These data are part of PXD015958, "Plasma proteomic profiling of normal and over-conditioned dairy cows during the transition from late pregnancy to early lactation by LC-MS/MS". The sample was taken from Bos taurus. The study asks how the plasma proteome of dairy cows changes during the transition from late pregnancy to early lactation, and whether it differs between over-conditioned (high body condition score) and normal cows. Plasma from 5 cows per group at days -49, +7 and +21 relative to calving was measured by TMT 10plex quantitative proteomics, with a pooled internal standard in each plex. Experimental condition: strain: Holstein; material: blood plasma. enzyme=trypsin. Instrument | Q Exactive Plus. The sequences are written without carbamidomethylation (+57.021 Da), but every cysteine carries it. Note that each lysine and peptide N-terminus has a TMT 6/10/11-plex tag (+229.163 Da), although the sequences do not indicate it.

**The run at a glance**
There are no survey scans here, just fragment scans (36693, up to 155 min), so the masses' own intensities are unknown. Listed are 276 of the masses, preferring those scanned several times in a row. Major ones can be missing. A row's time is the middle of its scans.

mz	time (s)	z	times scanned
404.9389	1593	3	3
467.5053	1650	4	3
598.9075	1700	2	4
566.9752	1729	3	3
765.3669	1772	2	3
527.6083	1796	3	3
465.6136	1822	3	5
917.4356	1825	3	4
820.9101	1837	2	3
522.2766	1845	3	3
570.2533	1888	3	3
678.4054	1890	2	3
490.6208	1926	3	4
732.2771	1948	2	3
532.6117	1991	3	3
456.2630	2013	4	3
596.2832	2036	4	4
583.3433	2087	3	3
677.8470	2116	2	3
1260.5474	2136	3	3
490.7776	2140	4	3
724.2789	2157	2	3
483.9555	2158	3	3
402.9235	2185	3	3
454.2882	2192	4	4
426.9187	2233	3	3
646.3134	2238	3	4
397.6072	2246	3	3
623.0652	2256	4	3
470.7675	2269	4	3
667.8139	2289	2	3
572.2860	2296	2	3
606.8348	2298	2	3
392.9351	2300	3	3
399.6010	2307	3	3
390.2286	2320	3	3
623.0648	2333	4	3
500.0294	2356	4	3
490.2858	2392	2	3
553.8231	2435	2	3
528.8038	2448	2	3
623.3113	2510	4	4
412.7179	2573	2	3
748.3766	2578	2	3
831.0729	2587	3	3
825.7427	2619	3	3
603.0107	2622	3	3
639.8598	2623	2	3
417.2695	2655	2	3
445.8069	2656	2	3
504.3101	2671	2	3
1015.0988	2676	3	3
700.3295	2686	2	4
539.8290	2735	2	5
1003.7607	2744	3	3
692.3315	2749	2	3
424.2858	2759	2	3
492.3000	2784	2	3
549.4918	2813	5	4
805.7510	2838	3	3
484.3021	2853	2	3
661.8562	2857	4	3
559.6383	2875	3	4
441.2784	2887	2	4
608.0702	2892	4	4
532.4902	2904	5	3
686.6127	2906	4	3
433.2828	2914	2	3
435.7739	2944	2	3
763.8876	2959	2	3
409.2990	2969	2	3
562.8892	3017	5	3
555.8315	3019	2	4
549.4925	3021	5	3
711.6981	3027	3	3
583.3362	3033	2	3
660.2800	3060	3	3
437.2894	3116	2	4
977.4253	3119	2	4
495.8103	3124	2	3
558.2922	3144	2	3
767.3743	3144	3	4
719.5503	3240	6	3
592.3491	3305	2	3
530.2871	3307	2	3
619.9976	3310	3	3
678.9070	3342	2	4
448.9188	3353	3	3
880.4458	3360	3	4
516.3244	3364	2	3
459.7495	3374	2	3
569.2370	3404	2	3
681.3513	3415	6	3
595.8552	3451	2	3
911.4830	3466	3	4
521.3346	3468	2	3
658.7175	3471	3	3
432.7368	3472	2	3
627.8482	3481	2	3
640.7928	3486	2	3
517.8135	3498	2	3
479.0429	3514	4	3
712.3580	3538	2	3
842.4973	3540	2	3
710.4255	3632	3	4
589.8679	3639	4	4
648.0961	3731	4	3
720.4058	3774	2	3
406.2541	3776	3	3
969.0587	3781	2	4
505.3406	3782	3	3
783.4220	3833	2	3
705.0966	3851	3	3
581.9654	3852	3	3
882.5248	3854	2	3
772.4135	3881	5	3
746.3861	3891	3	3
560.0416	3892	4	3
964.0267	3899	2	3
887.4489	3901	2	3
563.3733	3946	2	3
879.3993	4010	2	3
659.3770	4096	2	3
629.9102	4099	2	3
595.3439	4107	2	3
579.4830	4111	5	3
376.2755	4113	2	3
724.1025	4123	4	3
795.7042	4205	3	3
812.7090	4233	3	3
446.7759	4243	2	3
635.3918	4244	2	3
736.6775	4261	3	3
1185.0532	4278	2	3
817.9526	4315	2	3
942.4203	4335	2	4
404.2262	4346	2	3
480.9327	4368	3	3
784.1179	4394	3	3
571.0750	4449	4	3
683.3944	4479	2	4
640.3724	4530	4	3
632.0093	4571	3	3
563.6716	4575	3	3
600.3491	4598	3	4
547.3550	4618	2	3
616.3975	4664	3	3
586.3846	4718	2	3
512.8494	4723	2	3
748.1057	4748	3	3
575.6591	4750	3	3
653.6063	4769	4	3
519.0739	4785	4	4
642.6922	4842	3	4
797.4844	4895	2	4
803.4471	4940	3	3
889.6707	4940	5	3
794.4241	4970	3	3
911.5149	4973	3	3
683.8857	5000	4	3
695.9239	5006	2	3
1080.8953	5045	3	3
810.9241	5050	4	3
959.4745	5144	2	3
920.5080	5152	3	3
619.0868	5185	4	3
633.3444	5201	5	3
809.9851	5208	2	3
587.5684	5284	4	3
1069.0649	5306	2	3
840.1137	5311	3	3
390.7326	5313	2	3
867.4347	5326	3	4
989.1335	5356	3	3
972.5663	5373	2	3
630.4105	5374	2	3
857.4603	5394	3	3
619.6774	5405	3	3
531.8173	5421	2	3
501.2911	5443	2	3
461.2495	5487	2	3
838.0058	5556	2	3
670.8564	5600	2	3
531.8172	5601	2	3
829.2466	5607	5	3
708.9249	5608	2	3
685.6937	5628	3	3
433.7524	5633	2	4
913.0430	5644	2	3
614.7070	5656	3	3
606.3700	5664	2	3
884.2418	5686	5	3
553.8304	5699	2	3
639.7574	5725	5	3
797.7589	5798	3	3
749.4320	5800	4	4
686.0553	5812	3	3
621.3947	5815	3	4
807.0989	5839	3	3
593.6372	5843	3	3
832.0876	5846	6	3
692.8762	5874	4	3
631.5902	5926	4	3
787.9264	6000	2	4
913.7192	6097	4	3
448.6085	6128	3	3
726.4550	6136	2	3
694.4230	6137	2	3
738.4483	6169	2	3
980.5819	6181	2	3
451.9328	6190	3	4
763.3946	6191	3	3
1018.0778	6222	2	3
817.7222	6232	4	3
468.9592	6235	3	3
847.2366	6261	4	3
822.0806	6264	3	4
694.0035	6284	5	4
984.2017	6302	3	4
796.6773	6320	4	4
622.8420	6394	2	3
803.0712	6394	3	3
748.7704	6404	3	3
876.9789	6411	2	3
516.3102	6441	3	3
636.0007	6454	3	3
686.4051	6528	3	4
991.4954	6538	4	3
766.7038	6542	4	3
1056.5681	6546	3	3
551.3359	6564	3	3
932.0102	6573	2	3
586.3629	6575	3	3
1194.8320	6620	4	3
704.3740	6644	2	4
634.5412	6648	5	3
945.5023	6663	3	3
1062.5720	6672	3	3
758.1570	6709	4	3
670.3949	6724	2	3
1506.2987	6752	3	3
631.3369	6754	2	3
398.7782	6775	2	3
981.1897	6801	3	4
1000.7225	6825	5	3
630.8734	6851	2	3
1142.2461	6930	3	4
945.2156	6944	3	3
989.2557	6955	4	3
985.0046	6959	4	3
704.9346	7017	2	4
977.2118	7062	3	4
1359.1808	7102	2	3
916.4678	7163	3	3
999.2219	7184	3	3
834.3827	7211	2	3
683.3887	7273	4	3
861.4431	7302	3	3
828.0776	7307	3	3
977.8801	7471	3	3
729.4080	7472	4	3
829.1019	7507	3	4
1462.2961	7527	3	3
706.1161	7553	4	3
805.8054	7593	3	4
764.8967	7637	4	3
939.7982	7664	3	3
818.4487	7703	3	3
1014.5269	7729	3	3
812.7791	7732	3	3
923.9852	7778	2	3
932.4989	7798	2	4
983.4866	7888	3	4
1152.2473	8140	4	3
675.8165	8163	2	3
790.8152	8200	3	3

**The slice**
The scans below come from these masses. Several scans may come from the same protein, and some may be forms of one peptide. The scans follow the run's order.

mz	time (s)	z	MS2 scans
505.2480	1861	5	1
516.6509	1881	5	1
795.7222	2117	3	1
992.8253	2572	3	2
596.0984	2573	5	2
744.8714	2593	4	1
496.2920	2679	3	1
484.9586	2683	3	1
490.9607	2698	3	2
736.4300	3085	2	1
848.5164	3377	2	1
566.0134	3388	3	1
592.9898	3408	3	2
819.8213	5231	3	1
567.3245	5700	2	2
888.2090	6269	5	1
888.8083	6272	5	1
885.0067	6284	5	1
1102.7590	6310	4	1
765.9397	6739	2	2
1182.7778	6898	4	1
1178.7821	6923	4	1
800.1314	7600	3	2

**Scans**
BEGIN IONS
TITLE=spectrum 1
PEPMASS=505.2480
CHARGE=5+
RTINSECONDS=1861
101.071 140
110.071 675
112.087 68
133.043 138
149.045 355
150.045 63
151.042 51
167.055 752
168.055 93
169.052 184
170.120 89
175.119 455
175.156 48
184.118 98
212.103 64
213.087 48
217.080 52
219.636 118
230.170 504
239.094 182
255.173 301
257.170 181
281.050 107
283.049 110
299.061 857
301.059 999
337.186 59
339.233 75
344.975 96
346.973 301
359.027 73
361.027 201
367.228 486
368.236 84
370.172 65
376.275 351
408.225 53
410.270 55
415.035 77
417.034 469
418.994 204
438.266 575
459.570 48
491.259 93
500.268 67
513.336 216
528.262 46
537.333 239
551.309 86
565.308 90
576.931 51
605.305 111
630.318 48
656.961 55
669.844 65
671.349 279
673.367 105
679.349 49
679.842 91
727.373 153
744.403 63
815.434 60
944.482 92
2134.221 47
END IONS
Annotated peaks: imm(Q) (101.071) | imm(H) (110.071) | imm(C(cam)) (133.043) | b1(2+) (184.118) | b2(2+) (219.636) | tag ion (230.170) | y2(2+) (257.170) | y3(2+) (337.186) | a1 (339.233) | b1 (367.228) | y1 (376.275) | y5(2+) (408.225) | a2 (410.270) | b2 (438.266) | y2 (513.336) | y7-17(2+) (528.262) | b3 (537.333) | y13(3+) (576.931) | y8(2+) (605.305) | y3 (673.367) | y4-17 (727.373) | y4 (744.403) | y5 (815.434) | y6 (944.482)
Candidates, best first:
  HAVQETDDTSHQEAACHK	99%
Protein: Alpha-1-antiproteinase (SERPINA1, P34955)

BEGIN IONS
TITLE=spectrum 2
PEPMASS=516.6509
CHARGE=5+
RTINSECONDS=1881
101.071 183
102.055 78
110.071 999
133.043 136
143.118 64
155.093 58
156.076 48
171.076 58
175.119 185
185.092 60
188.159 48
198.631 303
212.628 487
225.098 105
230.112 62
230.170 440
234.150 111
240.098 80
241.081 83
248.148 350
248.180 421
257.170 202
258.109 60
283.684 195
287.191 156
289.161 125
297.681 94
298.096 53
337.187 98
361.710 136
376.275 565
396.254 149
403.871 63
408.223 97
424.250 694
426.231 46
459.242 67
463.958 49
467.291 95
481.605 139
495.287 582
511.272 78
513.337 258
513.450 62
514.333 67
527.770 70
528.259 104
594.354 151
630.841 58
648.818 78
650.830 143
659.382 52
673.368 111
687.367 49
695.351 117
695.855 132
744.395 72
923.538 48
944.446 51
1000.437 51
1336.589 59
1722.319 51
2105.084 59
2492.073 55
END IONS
Against scan 1, the neutral mass is about 57.01 Da heavier. The peaks in common include that scan's y1, y2, y2(2+), y3, y3(2+), y4 and y5(2+). Shifted by that mass, divided by the ion's charge: scan 1's b1 to 424.250 (b2 here), b1(2+) to 212.628 (b2(2+) here), b2 to 495.287 (b3 here), b2(2+) to 248.148 (b3(2+) here), b3 to 594.354 (b4 here).
Annotated peaks: imm(Q) (101.071) | imm(E) (102.055) | imm(H) (110.071) | imm(C(cam)) (133.043) | b2(2+) (212.628) | int SH (225.098) | int QE-28 (230.112) | tag ion (230.170) | int QE-18 (240.098) | b3(2+) (248.148) | y2(2+) (257.170) | int QE (258.109) | b1 (287.191) | b4(2+) (297.681) | int CH (298.096) | y3(2+) (337.187) | b5(2+) (361.710) | y1 (376.275) | a2 (396.254) | y8(3+) (403.871) | y5(2+) (408.223) | b2 (424.250) | b6(2+) (426.231) | a3 (467.291) | b3 (495.287) | y2 (513.337) | y7-18(2+) (527.770) | y7-17(2+) (528.259) | b4 (594.354) | y9(2+) (648.818) | y3 (673.368) | y4 (744.395)
Candidates, best first:
  GHAVQETDDTSHQEAACHK	99%
Protein: Alpha-1-antiproteinase (SERPINA1, P34955)

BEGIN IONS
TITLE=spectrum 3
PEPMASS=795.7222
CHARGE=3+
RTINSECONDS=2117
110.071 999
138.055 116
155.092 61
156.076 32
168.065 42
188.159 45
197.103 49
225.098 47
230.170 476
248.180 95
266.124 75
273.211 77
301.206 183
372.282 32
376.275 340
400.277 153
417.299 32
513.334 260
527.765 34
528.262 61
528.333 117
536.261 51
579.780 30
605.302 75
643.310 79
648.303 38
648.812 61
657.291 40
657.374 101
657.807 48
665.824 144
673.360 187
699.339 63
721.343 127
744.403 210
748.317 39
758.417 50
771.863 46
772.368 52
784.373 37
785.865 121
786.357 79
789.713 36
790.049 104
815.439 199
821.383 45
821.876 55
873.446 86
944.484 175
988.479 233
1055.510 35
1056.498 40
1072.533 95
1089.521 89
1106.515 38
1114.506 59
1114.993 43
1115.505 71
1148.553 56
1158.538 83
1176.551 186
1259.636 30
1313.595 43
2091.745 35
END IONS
Against scan 1, the neutral mass is about 137.06 Da lighter. Shared peaks include scan 1's y1, y2, y3, y4, y5, y6 and y8(2+). Moved by the same mass: scan 1's b2 to 301.206 (b1 here), b3 to 400.277 (b2 here).
Annotated peaks: imm(H) (110.071) | int SH-28 (197.103) | int SH (225.098) | tag ion (230.170) | int HQ (266.124) | a1 (273.211) | b1 (301.206) | a2 (372.282) | y1 (376.275) | b2 (400.277) | y2 (513.334) | y7-18(2+) (527.765) | y7-17(2+) (528.262) | b3 (528.333) | y8(2+) (605.302) | b10-18(2+) (648.303) | y9(2+) (648.812) | b4 (657.374) | y3 (673.360) | y10(2+) (699.339) | b11(2+) (721.343) | y4 (744.403) | b5 (758.417) | b12(2+) (785.865) | parent-18(3+) (789.713) | parent-17(3+) (790.049) | y5 (815.439) | b13(2+) (821.383) | b6 (873.446) | y6 (944.484) | b7 (988.479) | y7-17 (1055.510) | y7 (1072.533) | b8 (1089.521) | a9 (1148.553) | b9-18 (1158.538) | b9 (1176.551) | b10 (1313.595)
Candidates, best first:
  AVQETDDTSHQEAACHK	99%
Protein: Alpha-1-antiproteinase (SERPINA1, P34955)

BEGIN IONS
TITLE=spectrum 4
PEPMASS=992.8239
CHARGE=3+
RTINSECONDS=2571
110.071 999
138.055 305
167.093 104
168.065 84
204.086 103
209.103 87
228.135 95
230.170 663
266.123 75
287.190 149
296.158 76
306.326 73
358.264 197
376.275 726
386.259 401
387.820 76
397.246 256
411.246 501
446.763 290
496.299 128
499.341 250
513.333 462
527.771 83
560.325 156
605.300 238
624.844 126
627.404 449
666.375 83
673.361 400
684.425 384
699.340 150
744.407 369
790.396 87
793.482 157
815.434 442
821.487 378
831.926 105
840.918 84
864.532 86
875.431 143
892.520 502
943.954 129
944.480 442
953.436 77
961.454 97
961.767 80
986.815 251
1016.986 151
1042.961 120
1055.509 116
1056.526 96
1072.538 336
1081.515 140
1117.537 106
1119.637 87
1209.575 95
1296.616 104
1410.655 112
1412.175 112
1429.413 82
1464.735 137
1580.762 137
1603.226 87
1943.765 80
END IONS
Relative to scan 2, this peptide measures about 397.23 Da heavier. The peaks in common include scan 2's b1, y1, y2, y3 and y4. Shifted by that mass, divided by the ion's charge: that scan's b2 to 821.487 (b6 here), b2(2+) to 411.246 (b6(2+) here), b3 to 892.520 (b7 here), b3(2+) to 446.763 (b7(2+) here), b4(2+) to 496.299 (b8(2+) here).
Annotated peaks: imm(H) (110.071) | int HA (209.103) | int VQ (228.135) | tag ion (230.170) | int HQ (266.123) | b1 (287.190) | a2 (358.264) | y1 (376.275) | b2 (386.259) | b6(2+) (411.246) | b7(2+) (446.763) | b8(2+) (496.299) | b3 (499.341) | y2 (513.333) | y7-18(2+) (527.771) | b9(2+) (560.325) | y8(2+) (605.300) | b10(2+) (624.844) | b4 (627.404) | b11-18(2+) (666.375) | y3 (673.361) | b5 (684.425) | y10(2+) (699.340) | y4 (744.407) | b13(2+) (790.396) | a6 (793.482) | y5 (815.434) | b6 (821.487) | b14-18(2+) (831.926) | b14(2+) (840.918) | b15-18(2+) (875.431) | b7 (892.520) | b16-18(2+) (943.954) | y6 (944.480) | parent-18(3+) (986.815) | b17(2+) (1016.986) | y16(2+) (1042.961) | y7-17 (1055.509) | y7 (1072.538) | b18(2+) (1081.515) | b9 (1119.637) | y9 (1296.616) | b12 (1464.735)
Candidates, best first:
  GVLQGHAVQETDDTSHQEAACHK	99%
Protein: Alpha-1-antiproteinase (SERPINA1, P34955)

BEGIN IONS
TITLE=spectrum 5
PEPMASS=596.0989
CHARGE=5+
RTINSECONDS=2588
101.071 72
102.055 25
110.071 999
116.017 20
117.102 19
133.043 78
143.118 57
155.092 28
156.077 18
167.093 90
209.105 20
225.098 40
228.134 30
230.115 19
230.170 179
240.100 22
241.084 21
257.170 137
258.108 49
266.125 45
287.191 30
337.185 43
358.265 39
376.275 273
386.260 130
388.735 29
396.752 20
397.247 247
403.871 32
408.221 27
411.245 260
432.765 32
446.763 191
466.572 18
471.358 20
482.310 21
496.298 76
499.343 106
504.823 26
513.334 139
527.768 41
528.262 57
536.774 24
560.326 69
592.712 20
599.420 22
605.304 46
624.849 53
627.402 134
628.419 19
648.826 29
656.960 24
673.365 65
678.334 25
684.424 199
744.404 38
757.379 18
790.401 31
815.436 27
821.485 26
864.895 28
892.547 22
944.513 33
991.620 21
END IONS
Same neutral mass as scan 4, at another charge and at about the same time. Recurring here: scan 4's b10(2+), b13(2+), y1, y2, y3, y4, y5 and y8(2+).
Annotated peaks: imm(Q) (101.071) | imm(E) (102.055) | imm(H) (110.071) | imm(C(cam)) (133.043) | int HA (209.105) | int SH (225.098) | int VQ (228.134) | int QE-28 (230.115) | tag ion (230.170) | int QE-18 (240.100) | y2(2+) (257.170) | int QE (258.108) | int HQ (266.125) | b1 (287.191) | y3(2+) (337.185) | a2 (358.265) | y1 (376.275) | b2 (386.260) | y8(3+) (403.871) | y5(2+) (408.221) | b6(2+) (411.245) | b7(2+) (446.763) | b8(2+) (496.298) | b3 (499.343) | y2 (513.334) | y7-18(2+) (527.768) | y7-17(2+) (528.262) | y7(2+) (536.774) | b9(2+) (560.326) | y8(2+) (605.304) | b10(2+) (624.849) | b4 (627.402) | y3 (673.365) | b17(3+) (678.334) | b5 (684.424) | y4 (744.404) | b13(2+) (790.401) | y5 (815.436) | b6 (821.485) | y13(2+) (864.895)
Candidates, best first:
  GVLQGHAVQETDDTSHQEAACHK	99%
Protein: Alpha-1-antiproteinase (SERPINA1, P34955)

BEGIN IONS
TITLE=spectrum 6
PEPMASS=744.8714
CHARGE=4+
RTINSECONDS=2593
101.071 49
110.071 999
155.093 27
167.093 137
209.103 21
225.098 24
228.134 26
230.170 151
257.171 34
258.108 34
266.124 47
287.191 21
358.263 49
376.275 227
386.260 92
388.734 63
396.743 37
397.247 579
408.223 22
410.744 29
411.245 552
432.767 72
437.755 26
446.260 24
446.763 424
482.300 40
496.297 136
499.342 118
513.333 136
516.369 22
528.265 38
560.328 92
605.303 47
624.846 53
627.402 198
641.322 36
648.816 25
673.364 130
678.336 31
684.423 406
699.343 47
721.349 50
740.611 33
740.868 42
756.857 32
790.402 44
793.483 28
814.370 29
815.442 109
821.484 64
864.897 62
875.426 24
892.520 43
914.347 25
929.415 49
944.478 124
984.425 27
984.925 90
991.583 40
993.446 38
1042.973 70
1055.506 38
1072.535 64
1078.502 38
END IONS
The same neutral mass as scan 5, at another charge and at about the same time. Shared peaks include scan 5's y1, y2, y2(2+), y3, y5, y5(2+), y8(2+) and y13(2+).
Annotated peaks: imm(Q) (101.071) | imm(H) (110.071) | int HA (209.103) | int SH (225.098) | int VQ (228.134) | tag ion (230.170) | y2(2+) (257.171) | int QE (258.108) | int HQ (266.124) | b1 (287.191) | a2 (358.263) | y1 (376.275) | b2 (386.260) | y5(2+) (408.223) | b6(2+) (411.245) | b7-18(2+) (437.755) | b7(2+) (446.763) | b8(2+) (496.297) | b3 (499.342) | y2 (513.333) | y7-17(2+) (528.265) | b9(2+) (560.328) | y8(2+) (605.303) | b10(2+) (624.846) | b4 (627.402) | y9(2+) (648.816) | y3 (673.364) | b17(3+) (678.336) | b5 (684.423) | y10(2+) (699.343) | b18(3+) (721.349) | parent-17(4+) (740.611) | y11(2+) (756.857) | b13(2+) (790.402) | a6 (793.483) | y12(2+) (814.370) | y5 (815.442) | b6 (821.484) | y13(2+) (864.897) | b15-18(2+) (875.426) | b7 (892.520) | y14(2+) (929.415) | y6 (944.478) | y15-17(2+) (984.925) | b8 (991.583) | y15(2+) (993.446) | y16(2+) (1042.973) | y7-17 (1055.506) | y7 (1072.535) | y17(2+) (1078.502)
Candidates, best first:
  GVLQGHAVQETDDTSHQEAACHK	99%
Protein: Alpha-1-antiproteinase (SERPINA1, P34955)

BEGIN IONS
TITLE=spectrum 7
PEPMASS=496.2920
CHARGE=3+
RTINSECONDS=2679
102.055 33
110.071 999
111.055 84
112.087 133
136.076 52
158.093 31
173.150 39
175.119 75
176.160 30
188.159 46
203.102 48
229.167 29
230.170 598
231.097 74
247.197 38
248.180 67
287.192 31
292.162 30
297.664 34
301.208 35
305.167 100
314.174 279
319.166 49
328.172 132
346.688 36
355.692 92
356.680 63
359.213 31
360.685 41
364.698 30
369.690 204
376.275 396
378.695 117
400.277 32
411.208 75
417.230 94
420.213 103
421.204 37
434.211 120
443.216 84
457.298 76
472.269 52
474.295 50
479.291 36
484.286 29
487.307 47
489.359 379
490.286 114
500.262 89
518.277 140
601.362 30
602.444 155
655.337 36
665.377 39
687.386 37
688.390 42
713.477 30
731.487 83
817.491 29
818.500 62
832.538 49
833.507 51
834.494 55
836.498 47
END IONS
Annotated peaks: nothing assigned
Candidates, best first: no confident match

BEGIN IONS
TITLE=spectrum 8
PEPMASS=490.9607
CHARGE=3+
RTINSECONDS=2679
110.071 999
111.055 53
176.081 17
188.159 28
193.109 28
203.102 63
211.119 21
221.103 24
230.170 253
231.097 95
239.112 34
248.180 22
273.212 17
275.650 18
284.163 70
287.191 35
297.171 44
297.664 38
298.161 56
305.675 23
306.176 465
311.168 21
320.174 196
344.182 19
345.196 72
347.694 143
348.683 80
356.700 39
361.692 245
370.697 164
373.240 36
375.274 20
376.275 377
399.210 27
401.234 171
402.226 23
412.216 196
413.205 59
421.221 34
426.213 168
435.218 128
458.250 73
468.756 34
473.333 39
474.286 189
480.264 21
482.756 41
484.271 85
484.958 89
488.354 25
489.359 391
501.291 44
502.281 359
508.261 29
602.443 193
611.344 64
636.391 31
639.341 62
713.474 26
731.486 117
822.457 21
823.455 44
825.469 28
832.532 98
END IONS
Annotated peaks: imm(H) (110.071) | int TE-28 (203.102) | int TH-28 (211.119) | int TH-18 (221.103) | tag ion (230.170) | int TE (231.097) | int TH (239.112) | b1 (287.191) | b4-18(2+) (311.168) | b4(2+) (320.174) | int TEI (344.182) | b5-18(2+) (361.692) | b5(2+) (370.697) | a2 (373.240) | y1 (376.275) | b2 (401.234) | b6-18(2+) (426.213) | b6(2+) (435.218) | a3 (474.286) | b7-18(2+) (482.756) | b3-18 (484.271) | parent-18(3+) (484.958) | y2 (489.359) | b3 (502.281) | y3 (602.443) | a4 (611.344) | b4 (639.341) | y4-18 (713.474) | y4 (731.486) | y5 (832.532)
Candidates, best first:
  GNTHTEILK	99%
Protein: Alpha-1-antiproteinase (SERPINA1, P34955)

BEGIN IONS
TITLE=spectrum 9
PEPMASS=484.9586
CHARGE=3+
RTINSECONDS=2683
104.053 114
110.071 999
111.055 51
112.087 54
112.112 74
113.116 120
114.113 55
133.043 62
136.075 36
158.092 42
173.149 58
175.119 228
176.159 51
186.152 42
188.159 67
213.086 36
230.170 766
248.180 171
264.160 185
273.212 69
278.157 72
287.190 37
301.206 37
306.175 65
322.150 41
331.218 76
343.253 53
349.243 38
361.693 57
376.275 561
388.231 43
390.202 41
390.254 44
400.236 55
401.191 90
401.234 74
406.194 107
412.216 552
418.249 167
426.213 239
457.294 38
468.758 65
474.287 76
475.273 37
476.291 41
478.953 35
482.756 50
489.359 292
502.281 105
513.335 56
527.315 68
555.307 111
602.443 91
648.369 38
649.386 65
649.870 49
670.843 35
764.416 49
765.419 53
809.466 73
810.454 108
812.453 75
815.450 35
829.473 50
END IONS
Relative to scan 8, the neutral mass is about 18.01 Da lighter. Shared peaks include that scan's b1, b2, b3, y1, y2 and y3. Moved by the same mass, divided by the ion's charge: that scan's b5(2+) to 361.693, b6(2+) to 426.213.
Annotated peaks: imm(H) (110.071) | tag ion (230.170) | b1 (287.190) | int THT[-18.0106] (322.150) | b5(2+) (361.693) | y1 (376.275) | b2 (401.234) | b6(2+) (426.213) | a3 (474.287) | y6(2+) (476.291) | parent-18(3+) (478.953) | b7(2+) (482.756) | y2 (489.359) | b3 (502.281) | y3 (602.443)
Candidates, best first:
  GNTHT[-18.0106]EILK	80%
  GNTHTE[-18.0106]ILK	10%
Protein: Alpha-1-antiproteinase (SERPINA1, P34955)

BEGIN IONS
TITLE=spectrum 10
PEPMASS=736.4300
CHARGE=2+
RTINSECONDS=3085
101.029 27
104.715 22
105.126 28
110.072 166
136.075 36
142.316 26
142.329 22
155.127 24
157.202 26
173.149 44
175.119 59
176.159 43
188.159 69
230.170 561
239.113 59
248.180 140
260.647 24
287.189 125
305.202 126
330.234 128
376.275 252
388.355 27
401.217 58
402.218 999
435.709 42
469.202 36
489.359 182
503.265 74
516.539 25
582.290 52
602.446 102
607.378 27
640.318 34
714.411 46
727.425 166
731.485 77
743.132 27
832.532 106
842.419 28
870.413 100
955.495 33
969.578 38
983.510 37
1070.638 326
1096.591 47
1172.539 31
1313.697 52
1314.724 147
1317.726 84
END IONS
Compared with scan 8, this peptide measures about 0.99 Da heavier. Recurring here: that scan's b1, y1, y2, y3, y4 and y5. Shifted by that mass, divided by the ion's charge: scan 8's b2 to 402.218, b3 to 503.265, b4 to 640.318, b6(2+) to 435.709.
Annotated peaks: imm(H) (110.072) | tag ion (230.170) | int TH (239.113) | b1 (287.189) | y1 (376.275) | b2 (402.218) | b6(2+) (435.709) | int THTE (469.202) | y2 (489.359) | b3 (503.265) | y3 (602.446) | b4 (640.318) | parent-18(2+) (727.425) | y4 (731.485) | y5 (832.532) | a6 (842.419) | b6 (870.413) | y7 (1070.638) | b8 (1096.591)
Candidates, best first:
  GN[+0.9840]THTEILK	99%
Protein: Alpha-1-antiproteinase (SERPINA1, P34955)

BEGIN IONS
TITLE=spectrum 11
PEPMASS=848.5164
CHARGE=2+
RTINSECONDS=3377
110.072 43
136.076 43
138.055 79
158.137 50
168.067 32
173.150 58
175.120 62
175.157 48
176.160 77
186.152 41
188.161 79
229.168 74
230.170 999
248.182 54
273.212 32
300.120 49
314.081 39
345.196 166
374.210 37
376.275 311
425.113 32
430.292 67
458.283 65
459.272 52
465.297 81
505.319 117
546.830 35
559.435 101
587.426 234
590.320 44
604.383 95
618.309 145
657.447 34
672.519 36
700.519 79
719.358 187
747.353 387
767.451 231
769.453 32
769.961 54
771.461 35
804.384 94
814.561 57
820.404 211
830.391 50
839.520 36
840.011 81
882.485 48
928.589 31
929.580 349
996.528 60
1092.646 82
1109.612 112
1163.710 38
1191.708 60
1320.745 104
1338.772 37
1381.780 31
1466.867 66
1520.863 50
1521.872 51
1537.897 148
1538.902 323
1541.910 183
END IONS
Annotated peaks: imm(Y) (136.076) | tag ion (230.170) | y1 (376.275) | b4(2+) (465.297) | y2 (505.319) | b5(2+) (546.830) | a1 (559.435) | b1 (587.426) | y3 (604.383) | a2 (672.519) | b2 (700.519) | y4 (767.451) | b3 (814.561) | parent-18(2+) (839.520) | parent-17(2+) (840.011) | y5 (882.485) | b4 (929.580) | y6 (996.528) | b5 (1092.646) | y7 (1109.612) | b6 (1191.708) | b7 (1320.745)
Candidates, best first:
  KINDYVEK	99%
Protein: Alpha-1-antiproteinase (SERPINA1, P34955)

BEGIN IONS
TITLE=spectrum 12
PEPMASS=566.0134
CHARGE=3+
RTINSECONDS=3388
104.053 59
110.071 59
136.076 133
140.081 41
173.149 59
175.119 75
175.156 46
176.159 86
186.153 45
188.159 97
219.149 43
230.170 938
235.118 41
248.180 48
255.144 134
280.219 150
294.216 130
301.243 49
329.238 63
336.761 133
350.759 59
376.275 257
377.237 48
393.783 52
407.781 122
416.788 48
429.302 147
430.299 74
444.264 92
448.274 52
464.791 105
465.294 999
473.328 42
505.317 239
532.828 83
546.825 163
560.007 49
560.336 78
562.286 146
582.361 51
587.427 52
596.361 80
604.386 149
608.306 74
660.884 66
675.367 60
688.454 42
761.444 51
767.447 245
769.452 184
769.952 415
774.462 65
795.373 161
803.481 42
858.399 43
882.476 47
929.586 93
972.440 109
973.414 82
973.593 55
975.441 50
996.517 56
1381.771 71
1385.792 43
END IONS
Same neutral mass as scan 11, in a different charge state and at about the same time. Recurring here: that scan's b4(2+), b5(2+), y1, y2, y3, y4, y5 and y6.
Annotated peaks: imm(Y) (136.076) | tag ion (230.170) | b1(2+) (294.216) | b2(2+) (350.759) | y1 (376.275) | b3(2+) (407.781) | b4(2+) (465.294) | y2 (505.317) | b5(2+) (546.825) | parent-18(3+) (560.007) | parent-17(3+) (560.336) | b1 (587.427) | b6(2+) (596.361) | y3 (604.386) | b7(2+) (660.884) | y4 (767.447) | y5 (882.476) | b4 (929.586) | y6 (996.517)
Candidates, best first:
  KINDYVEK	99%
Protein: Alpha-1-antiproteinase (SERPINA1, P34955)

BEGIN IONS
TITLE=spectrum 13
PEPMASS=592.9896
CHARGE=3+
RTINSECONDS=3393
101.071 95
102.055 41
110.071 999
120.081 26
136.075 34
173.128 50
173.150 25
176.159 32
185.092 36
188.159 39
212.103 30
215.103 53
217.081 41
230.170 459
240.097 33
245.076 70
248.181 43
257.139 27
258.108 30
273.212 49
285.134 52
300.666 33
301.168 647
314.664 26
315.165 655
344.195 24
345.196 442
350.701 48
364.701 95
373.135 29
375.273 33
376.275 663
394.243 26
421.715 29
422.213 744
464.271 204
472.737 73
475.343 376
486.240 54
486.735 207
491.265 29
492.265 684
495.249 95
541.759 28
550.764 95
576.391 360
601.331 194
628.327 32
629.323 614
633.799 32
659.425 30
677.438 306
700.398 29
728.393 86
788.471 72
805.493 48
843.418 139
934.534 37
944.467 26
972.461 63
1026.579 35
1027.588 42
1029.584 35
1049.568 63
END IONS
Annotated peaks: imm(Q) (101.071) | imm(E) (102.055) | imm(H) (110.071) | imm(F) (120.081) | int VD (215.103) | int DE-28 (217.081) | tag ion (230.170) | int EQ-18 (240.097) | int DE (245.076) | int FH-28 (257.139) | int EQ (258.108) | int FH (285.134) | b3(2+) (315.165) | b1 (345.196) | b4(2+) (364.701) | int DEQ (373.135) | y1 (376.275) | y5-18(2+) (394.243) | b5(2+) (422.213) | a2 (464.271) | y2 (475.343) | b6(2+) (486.735) | b2 (492.265) | b7-18(2+) (541.759) | b7(2+) (550.764) | y3 (576.391) | a3 (601.331) | b3 (629.323) | y4-18 (659.425) | y4 (677.438) | a4 (700.398) | b4 (728.393) | y5-17 (788.471) | y5 (805.493) | b5 (843.418) | y6 (934.534) | a6 (944.467) | b6 (972.461) | y7 (1049.568)
Candidates, best first:
  DFHVDEQTTVK	99%
Protein: Alpha-1-antiproteinase (SERPINA1, P34955)

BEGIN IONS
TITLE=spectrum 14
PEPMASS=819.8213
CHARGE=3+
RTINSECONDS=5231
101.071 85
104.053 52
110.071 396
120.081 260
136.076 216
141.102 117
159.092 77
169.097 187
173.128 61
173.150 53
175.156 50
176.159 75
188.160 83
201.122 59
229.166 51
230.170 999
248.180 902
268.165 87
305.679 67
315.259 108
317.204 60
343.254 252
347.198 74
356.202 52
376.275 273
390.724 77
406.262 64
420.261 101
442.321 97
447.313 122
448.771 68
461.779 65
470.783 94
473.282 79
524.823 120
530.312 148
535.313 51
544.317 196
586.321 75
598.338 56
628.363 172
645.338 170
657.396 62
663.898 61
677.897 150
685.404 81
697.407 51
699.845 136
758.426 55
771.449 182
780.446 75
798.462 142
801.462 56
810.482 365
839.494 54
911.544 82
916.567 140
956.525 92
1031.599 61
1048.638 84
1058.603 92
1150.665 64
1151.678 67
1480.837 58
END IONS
Annotated peaks: imm(Q) (101.071) | tag ion (230.170) | a1 (315.259) | b1 (343.254) | y1 (376.275) | y2 (447.313) | b7(2+) (657.396) | b9(2+) (771.449) | y6 (916.567) | b6 (956.525) | y7 (1031.599)
Candidates, best first:
  LQQLEDKLN[+0.9840]NELLAK	80%
Protein: Alpha-1-antiproteinase (SERPINA1, P34955), if the peptide is right

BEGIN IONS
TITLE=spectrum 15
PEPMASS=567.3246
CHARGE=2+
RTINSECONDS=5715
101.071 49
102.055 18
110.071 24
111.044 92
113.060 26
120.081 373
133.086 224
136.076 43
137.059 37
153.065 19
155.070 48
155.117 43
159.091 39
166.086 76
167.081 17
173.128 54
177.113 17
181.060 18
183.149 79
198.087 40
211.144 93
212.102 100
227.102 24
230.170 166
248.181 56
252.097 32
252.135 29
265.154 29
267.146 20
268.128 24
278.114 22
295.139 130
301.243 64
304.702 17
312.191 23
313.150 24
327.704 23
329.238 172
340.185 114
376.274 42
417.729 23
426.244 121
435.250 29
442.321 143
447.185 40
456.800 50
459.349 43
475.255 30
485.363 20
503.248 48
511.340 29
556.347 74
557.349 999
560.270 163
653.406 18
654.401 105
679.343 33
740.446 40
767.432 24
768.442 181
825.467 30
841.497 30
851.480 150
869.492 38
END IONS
Annotated peaks: imm(F) (120.081) | y1 (166.086) | int PN (212.102) | tag ion (230.170) | y2 (265.154) | int PNT-18 (295.139) | a1 (301.243) | int PNT (313.150) | b1 (329.238) | b2 (442.321) | b3 (557.349) | y5-17 (560.270) | b4 (654.401) | a5 (740.446) | b5 (768.442) | a6 (841.497) | b6-18 (851.480) | b6 (869.492)
Candidates, best first:
  VLDPNTVF	99%
Protein: Alpha-1-antiproteinase (SERPINA1, P34955)

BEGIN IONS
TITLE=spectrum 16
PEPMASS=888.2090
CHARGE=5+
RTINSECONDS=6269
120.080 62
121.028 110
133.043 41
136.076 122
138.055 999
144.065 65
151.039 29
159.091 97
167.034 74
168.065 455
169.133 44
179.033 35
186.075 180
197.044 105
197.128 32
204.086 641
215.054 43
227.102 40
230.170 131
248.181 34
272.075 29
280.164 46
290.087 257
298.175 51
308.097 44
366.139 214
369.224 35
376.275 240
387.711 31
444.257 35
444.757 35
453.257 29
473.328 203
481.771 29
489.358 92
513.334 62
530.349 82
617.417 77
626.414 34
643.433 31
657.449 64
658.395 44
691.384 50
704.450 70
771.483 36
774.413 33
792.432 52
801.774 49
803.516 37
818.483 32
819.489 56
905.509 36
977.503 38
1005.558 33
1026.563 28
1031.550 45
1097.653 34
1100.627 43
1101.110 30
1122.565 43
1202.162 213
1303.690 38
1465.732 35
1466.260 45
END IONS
Annotated peaks: imm(F) (120.080) | oxonium HexNAc fragment (138.055) | oxonium HexNAc fragment (144.065) | oxonium HexNAc-2H2O (168.065) | oxonium HexNAc-H2O (186.075) | oxonium HexNAc (204.086) | tag ion (230.170) | oxonium NeuGc-H2O (290.087) | oxonium NeuGc (308.097) | oxonium HexHexNAc (366.139) | y4-18(2+) (369.224) | y1 (376.275) | y2 (513.334) | y3 (626.414) | Y1(3+) (801.774) | Y4(3+) (977.503) | y7 (1026.563) | Y0(2+) (1100.627) | Y1(2+) (1202.162) | Y2(2+) (1303.690) | Y4(2+) (1465.732)
Candidates, best first:
  GLGFN[+2236.7623]LTELAEAEIHK	90%
Protein: Alpha-1-antiproteinase (SERPINA1, P34955)

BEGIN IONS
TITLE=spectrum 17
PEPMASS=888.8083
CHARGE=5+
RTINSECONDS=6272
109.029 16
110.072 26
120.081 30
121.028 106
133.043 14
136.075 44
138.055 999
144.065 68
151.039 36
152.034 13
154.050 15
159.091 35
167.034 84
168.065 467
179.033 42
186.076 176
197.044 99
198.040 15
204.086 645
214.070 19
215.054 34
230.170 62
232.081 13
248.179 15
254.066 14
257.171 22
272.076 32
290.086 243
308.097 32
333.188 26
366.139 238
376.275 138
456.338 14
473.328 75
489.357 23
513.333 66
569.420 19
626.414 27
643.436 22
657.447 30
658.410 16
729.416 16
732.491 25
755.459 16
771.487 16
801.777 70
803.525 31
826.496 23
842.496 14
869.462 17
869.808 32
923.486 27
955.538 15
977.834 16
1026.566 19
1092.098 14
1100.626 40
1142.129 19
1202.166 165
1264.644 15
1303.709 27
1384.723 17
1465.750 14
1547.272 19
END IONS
Annotated peaks: imm(H) (110.072) | imm(F) (120.081) | oxonium HexNAc fragment (138.055) | oxonium HexNAc fragment (144.065) | oxonium HexNAc-2H2O (168.065) | oxonium HexNAc-H2O (186.076) | oxonium HexNAc (204.086) | tag ion (230.170) | y2(2+) (257.171) | oxonium HexHexNAc (366.139) | y1 (376.275) | y2 (513.333) | y3 (626.414) | y4 (755.459) | Y1(3+) (801.777) | y5 (826.496) | Y2(3+) (869.462) | Y3(3+) (923.486) | y6 (955.538) | y7 (1026.566) | Y0(2+) (1100.626) | Y1(2+) (1202.166) | Y2(2+) (1303.709) | Y3(2+) (1384.723) | Y4(2+) (1465.750)
Candidates, best first:
  GLGFNLTELAEAEIHK, glycosylated (about 2239 Da of glycan, composition uncertain), taking the precursor as the M+1 isotope peak	90%
Protein: Alpha-1-antiproteinase (SERPINA1, P34955)

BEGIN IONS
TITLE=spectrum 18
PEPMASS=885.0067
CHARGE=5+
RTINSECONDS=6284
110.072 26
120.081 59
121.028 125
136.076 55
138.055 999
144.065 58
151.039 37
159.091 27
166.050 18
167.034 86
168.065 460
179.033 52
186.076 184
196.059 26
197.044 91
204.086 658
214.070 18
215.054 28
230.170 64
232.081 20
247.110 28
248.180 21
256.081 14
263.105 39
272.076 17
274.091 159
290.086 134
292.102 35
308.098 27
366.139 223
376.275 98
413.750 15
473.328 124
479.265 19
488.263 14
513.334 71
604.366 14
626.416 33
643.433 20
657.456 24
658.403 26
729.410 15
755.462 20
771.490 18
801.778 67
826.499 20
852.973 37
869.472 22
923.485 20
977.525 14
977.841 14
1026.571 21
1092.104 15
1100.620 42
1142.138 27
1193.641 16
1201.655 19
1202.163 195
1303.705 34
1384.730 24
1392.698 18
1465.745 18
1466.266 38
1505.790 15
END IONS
Annotated peaks: imm(H) (110.072) | imm(F) (120.081) | oxonium HexNAc fragment (138.055) | oxonium HexNAc fragment (144.065) | oxonium HexNAc-2H2O (168.065) | oxonium HexNAc-H2O (186.076) | oxonium HexNAc (204.086) | tag ion (230.170) | oxonium NeuAc-H2O (274.091) | oxonium NeuGc-H2O (290.086) | oxonium NeuAc (292.102) | oxonium NeuGc (308.098) | oxonium HexHexNAc (366.139) | y1 (376.275) | y5(2+) (413.750) | y2 (513.334) | b4 (604.366) | y3 (626.416) | y4 (755.462) | Y1(3+) (801.778) | y5 (826.499) | Y2(3+) (869.472) | Y3(3+) (923.485) | y7 (1026.571) | Y0(2+) (1100.620) | Y1(2+) (1202.163) | Y2(2+) (1303.705) | Y3(2+) (1384.730) | Y4(2+) (1465.745)
Candidates, best first:
  GLGFN[+2220.7674]LTELAEAEIHK	90%
Protein: Alpha-1-antiproteinase (SERPINA1, P34955)

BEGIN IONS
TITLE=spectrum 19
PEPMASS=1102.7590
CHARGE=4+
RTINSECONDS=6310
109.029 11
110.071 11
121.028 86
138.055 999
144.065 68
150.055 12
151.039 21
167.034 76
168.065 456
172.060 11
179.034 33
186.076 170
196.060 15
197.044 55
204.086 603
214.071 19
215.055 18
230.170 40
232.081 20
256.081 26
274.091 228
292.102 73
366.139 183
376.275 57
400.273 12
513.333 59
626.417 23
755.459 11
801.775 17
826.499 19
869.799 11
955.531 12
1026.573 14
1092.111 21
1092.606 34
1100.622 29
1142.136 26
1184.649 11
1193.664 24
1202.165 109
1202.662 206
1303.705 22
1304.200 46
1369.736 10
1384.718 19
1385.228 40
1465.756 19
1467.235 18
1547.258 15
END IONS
Annotated peaks: imm(H) (110.071) | oxonium HexNAc fragment (138.055) | oxonium HexNAc fragment (144.065) | oxonium HexNAc-2H2O (168.065) | oxonium HexNAc-H2O (186.076) | oxonium HexNAc (204.086) | tag ion (230.170) | oxonium NeuAc-H2O (274.091) | oxonium NeuAc (292.102) | oxonium HexHexNAc (366.139) | y1 (376.275) | b2 (400.273) | y2 (513.333) | y3 (626.417) | y4 (755.459) | Y1(3+) (801.775) | y5 (826.499) | y6 (955.531) | y7 (1026.573) | Y0(2+) (1100.622) | Y1(2+) (1202.165) | Y1(2+)+i (1202.662) | Y2(2+) (1303.705) | Y2(2+)+i (1304.200) | y10 (1369.736) | Y3(2+) (1384.718) | Y3(2+)+i (1385.228) | Y4(2+) (1465.756)
Candidates, best first:
  GLGFNLTELAEAEIHK, glycosylated (about 2206 Da of glycan, composition uncertain), taking the precursor as the M+2 isotope peak	90%
Protein: Alpha-1-antiproteinase (SERPINA1, P34955)

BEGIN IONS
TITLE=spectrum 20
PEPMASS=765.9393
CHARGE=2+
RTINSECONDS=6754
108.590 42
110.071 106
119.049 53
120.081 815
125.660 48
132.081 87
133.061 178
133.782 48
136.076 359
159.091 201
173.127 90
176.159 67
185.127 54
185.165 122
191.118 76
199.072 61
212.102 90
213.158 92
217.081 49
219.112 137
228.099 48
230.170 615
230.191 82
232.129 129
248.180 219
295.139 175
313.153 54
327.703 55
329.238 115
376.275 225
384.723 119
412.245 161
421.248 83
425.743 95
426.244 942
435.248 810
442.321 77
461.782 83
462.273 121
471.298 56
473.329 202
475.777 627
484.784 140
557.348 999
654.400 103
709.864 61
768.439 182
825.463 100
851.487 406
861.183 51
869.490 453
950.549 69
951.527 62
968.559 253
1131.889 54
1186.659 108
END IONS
Against scan 15, this peptide measures about 397.23 Da heavier. Recurring here: that scan's b1, b2, b3, b4, b5 and b6.
Annotated peaks: imm(F) (120.081) | y1 (133.061) | tag ion (230.170) | y2 (232.129) | b1 (329.238) | b2 (442.321) | b3 (557.348) | b4 (654.400) | b5 (768.439) | b6-18 (851.487) | b6 (869.490) | b7-18 (950.549) | b7-17 (951.527) | b7 (968.559) | b9 (1186.659)
Candidates, best first:
  VLDPNTVFALVN	99%
Protein: Alpha-1-antiproteinase (SERPINA1, P34955)

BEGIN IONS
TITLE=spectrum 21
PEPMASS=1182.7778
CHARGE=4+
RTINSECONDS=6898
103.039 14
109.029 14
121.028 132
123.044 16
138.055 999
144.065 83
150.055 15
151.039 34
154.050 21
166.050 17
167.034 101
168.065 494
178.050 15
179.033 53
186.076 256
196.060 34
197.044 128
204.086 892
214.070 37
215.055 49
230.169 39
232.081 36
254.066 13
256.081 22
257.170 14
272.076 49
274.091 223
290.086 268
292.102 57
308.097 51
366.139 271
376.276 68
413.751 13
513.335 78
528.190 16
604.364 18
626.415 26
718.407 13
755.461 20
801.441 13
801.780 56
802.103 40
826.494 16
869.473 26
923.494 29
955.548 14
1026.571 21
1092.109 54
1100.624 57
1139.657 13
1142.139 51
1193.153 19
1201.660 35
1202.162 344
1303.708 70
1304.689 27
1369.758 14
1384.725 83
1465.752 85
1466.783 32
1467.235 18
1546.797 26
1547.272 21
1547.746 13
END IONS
Annotated peaks: oxonium HexNAc fragment (138.055) | oxonium HexNAc fragment (144.065) | oxonium HexNAc-2H2O (168.065) | oxonium HexNAc-H2O (186.076) | oxonium HexNAc (204.086) | tag ion (230.169) | y2(2+) (257.170) | oxonium NeuAc-H2O (274.091) | oxonium NeuGc-H2O (290.086) | oxonium NeuAc (292.102) | oxonium NeuGc (308.097) | oxonium HexHexNAc (366.139) | y1 (376.276) | y5(2+) (413.751) | y2 (513.335) | oxonium Hex2HexNAc (528.190) | b4 (604.364) | y3 (626.415) | b5 (718.407) | y4 (755.461) | Y1(3+) (801.780) | y5 (826.494) | Y2(3+) (869.473) | Y3(3+) (923.494) | y6 (955.548) | y7 (1026.571) | Y0(2+) (1100.624) | y8 (1139.657) | Y1(2+) (1202.162) | Y2(2+) (1303.708) | y10 (1369.758) | Y3(2+) (1384.725) | Y4(2+) (1465.752) | Y5(2+) (1546.797)
Candidates, best first:
  GLGFN[+2527.8577]LTELAEAEIHK	90%
Protein: Alpha-1-antiproteinase (SERPINA1, P34955)

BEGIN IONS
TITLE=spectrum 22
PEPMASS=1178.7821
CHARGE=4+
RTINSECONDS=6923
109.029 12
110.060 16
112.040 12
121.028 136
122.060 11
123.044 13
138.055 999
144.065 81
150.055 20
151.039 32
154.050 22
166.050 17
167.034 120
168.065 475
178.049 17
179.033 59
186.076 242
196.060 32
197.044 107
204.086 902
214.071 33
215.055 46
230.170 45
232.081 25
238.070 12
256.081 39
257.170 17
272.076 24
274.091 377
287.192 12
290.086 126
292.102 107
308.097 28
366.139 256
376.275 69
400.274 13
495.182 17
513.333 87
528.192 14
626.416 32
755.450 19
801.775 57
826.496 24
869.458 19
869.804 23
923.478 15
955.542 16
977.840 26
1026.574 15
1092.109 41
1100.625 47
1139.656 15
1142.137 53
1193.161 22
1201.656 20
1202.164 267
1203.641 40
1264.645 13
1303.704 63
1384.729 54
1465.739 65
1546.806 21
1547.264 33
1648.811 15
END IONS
Annotated peaks: oxonium HexNAc fragment (138.055) | oxonium HexNAc fragment (144.065) | oxonium HexNAc-2H2O (168.065) | oxonium HexNAc-H2O (186.076) | oxonium HexNAc (204.086) | tag ion (230.170) | y2(2+) (257.170) | oxonium NeuAc-H2O (274.091) | b1 (287.192) | oxonium NeuGc-H2O (290.086) | oxonium NeuAc (292.102) | oxonium NeuGc (308.097) | oxonium HexHexNAc (366.139) | y1 (376.275) | b2 (400.274) | y2 (513.333) | oxonium Hex2HexNAc (528.192) | y3 (626.416) | Y1(3+) (801.775) | y5 (826.496) | Y3(3+) (923.478) | y6 (955.542) | y7 (1026.574) | Y0(2+) (1100.625) | y8 (1139.656) | Y1(2+) (1202.164) | Y2(2+) (1303.704) | Y3(2+) (1384.729) | Y4(2+) (1465.739)
Candidates, best first:
  GLGFN[+2511.8628]LTELAEAEIHK	90%
Protein: Alpha-1-antiproteinase (SERPINA1, P34955)

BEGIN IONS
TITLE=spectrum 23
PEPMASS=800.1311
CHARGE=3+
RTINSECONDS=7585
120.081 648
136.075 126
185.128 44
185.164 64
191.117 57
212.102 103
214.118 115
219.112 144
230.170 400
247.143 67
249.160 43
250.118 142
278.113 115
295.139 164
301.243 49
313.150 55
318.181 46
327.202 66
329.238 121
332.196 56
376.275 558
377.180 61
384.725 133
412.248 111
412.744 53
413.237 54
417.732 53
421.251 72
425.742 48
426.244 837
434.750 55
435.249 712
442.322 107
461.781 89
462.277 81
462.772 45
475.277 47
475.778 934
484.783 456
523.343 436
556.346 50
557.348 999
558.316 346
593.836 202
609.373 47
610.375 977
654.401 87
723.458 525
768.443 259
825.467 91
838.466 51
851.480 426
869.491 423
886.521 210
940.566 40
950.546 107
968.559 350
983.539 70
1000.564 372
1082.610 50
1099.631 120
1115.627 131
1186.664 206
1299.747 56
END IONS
Compared with scan 20, this peptide measures about 867.51 Da heavier. Shared peaks include scan 20's b1, b2, b3, b4, b5, b6, b7 and b9. Moved by the same mass: that scan's y1 to 1000.564 (y6 here), y2 to 1099.631 (y7 here).
Annotated peaks: imm(F) (120.081) | imm(Y) (136.075) | int AL (185.128) | int FA-28 (191.117) | int PN (212.102) | int VN (214.118) | int FA (219.112) | tag ion (230.170) | int VF (247.143) | int NY-28 (250.118) | int NY (278.113) | int PNT-18 (295.139) | a1 (301.243) | int PNT (313.150) | int VFA (318.181) | int LVN (327.202) | b1 (329.238) | int FAL (332.196) | y1 (376.275) | int VNY (377.180) | y5-17(2+) (435.249) | b2 (442.322) | y2 (523.343) | b3 (557.348) | y3 (610.375) | b4 (654.401) | y4 (723.458) | b5 (768.443) | b6-18 (851.480) | b6 (869.491) | y5 (886.521) | a7 (940.566) | b7-18 (950.546) | b7 (968.559) | y6-17 (983.539) | y6 (1000.564) | y7-17 (1082.610) | y7 (1099.631) | b8 (1115.627) | b9 (1186.664) | b10 (1299.747)
Candidates, best first:
  VLDPNTVFALVNYISFK	99%
Protein: Alpha-1-antiproteinase (SERPINA1, P34955)

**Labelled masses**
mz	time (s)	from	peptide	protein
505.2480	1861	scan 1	HAVQETDDTSHQEAACHK	SERPINA1
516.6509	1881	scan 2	GHAVQETDDTSHQEAACHK	SERPINA1
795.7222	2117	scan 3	AVQETDDTSHQEAACHK	SERPINA1
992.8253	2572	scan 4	GVLQGHAVQETDDTSHQEAACHK	SERPINA1
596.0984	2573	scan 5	GVLQGHAVQETDDTSHQEAACHK	SERPINA1
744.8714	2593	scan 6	GVLQGHAVQETDDTSHQEAACHK	SERPINA1
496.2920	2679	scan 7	unassigned	-
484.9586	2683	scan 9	GNTHT[-18.0106]EILK (site uncertain)	SERPINA1
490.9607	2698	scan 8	GNTHTEILK	SERPINA1
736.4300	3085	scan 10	GN[+0.9840]THTEILK	SERPINA1
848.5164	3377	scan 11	KINDYVEK	SERPINA1
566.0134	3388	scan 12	KINDYVEK	SERPINA1
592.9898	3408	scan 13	DFHVDEQTTVK	SERPINA1
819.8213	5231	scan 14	LQQLEDKLN[+0.9840]NELLAK (uncertain)	SERPINA1, if the peptide is right
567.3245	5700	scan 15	VLDPNTVF	SERPINA1
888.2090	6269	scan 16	GLGFN[+2236.7623]LTELAEAEIHK	SERPINA1
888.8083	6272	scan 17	GLGFNLTELAEAEIHK plus an N-glycan near 2239 Da; its composition is open, taking the precursor as the M+1 isotope peak	SERPINA1
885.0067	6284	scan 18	GLGFN[+2220.7674]LTELAEAEIHK	SERPINA1
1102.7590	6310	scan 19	GLGFNLTELAEAEIHK with an N-glycan of about 2206 Da, composition not settled, taking the precursor as the M+2 isotope peak	SERPINA1
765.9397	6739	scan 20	VLDPNTVFALVN	SERPINA1
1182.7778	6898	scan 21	GLGFN[+2527.8577]LTELAEAEIHK	SERPINA1
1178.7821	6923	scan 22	GLGFN[+2511.8628]LTELAEAEIHK	SERPINA1
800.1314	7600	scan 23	VLDPNTVFALVNYISFK	SERPINA1

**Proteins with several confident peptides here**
- Scans 1, 2, 3, 4, 5, 6, 8, 9, 10, 11, 12, 13, 15, 16, 17, 18, 19, 20, 21, 22 and 23: 11 peptides of Alpha-1-antiproteinase (SERPINA1, P34955). These scans cover residues 25-47, 92-116, 178-185, 197-213 and 229-239 of its 416 residues. Scan 14 may belong here too.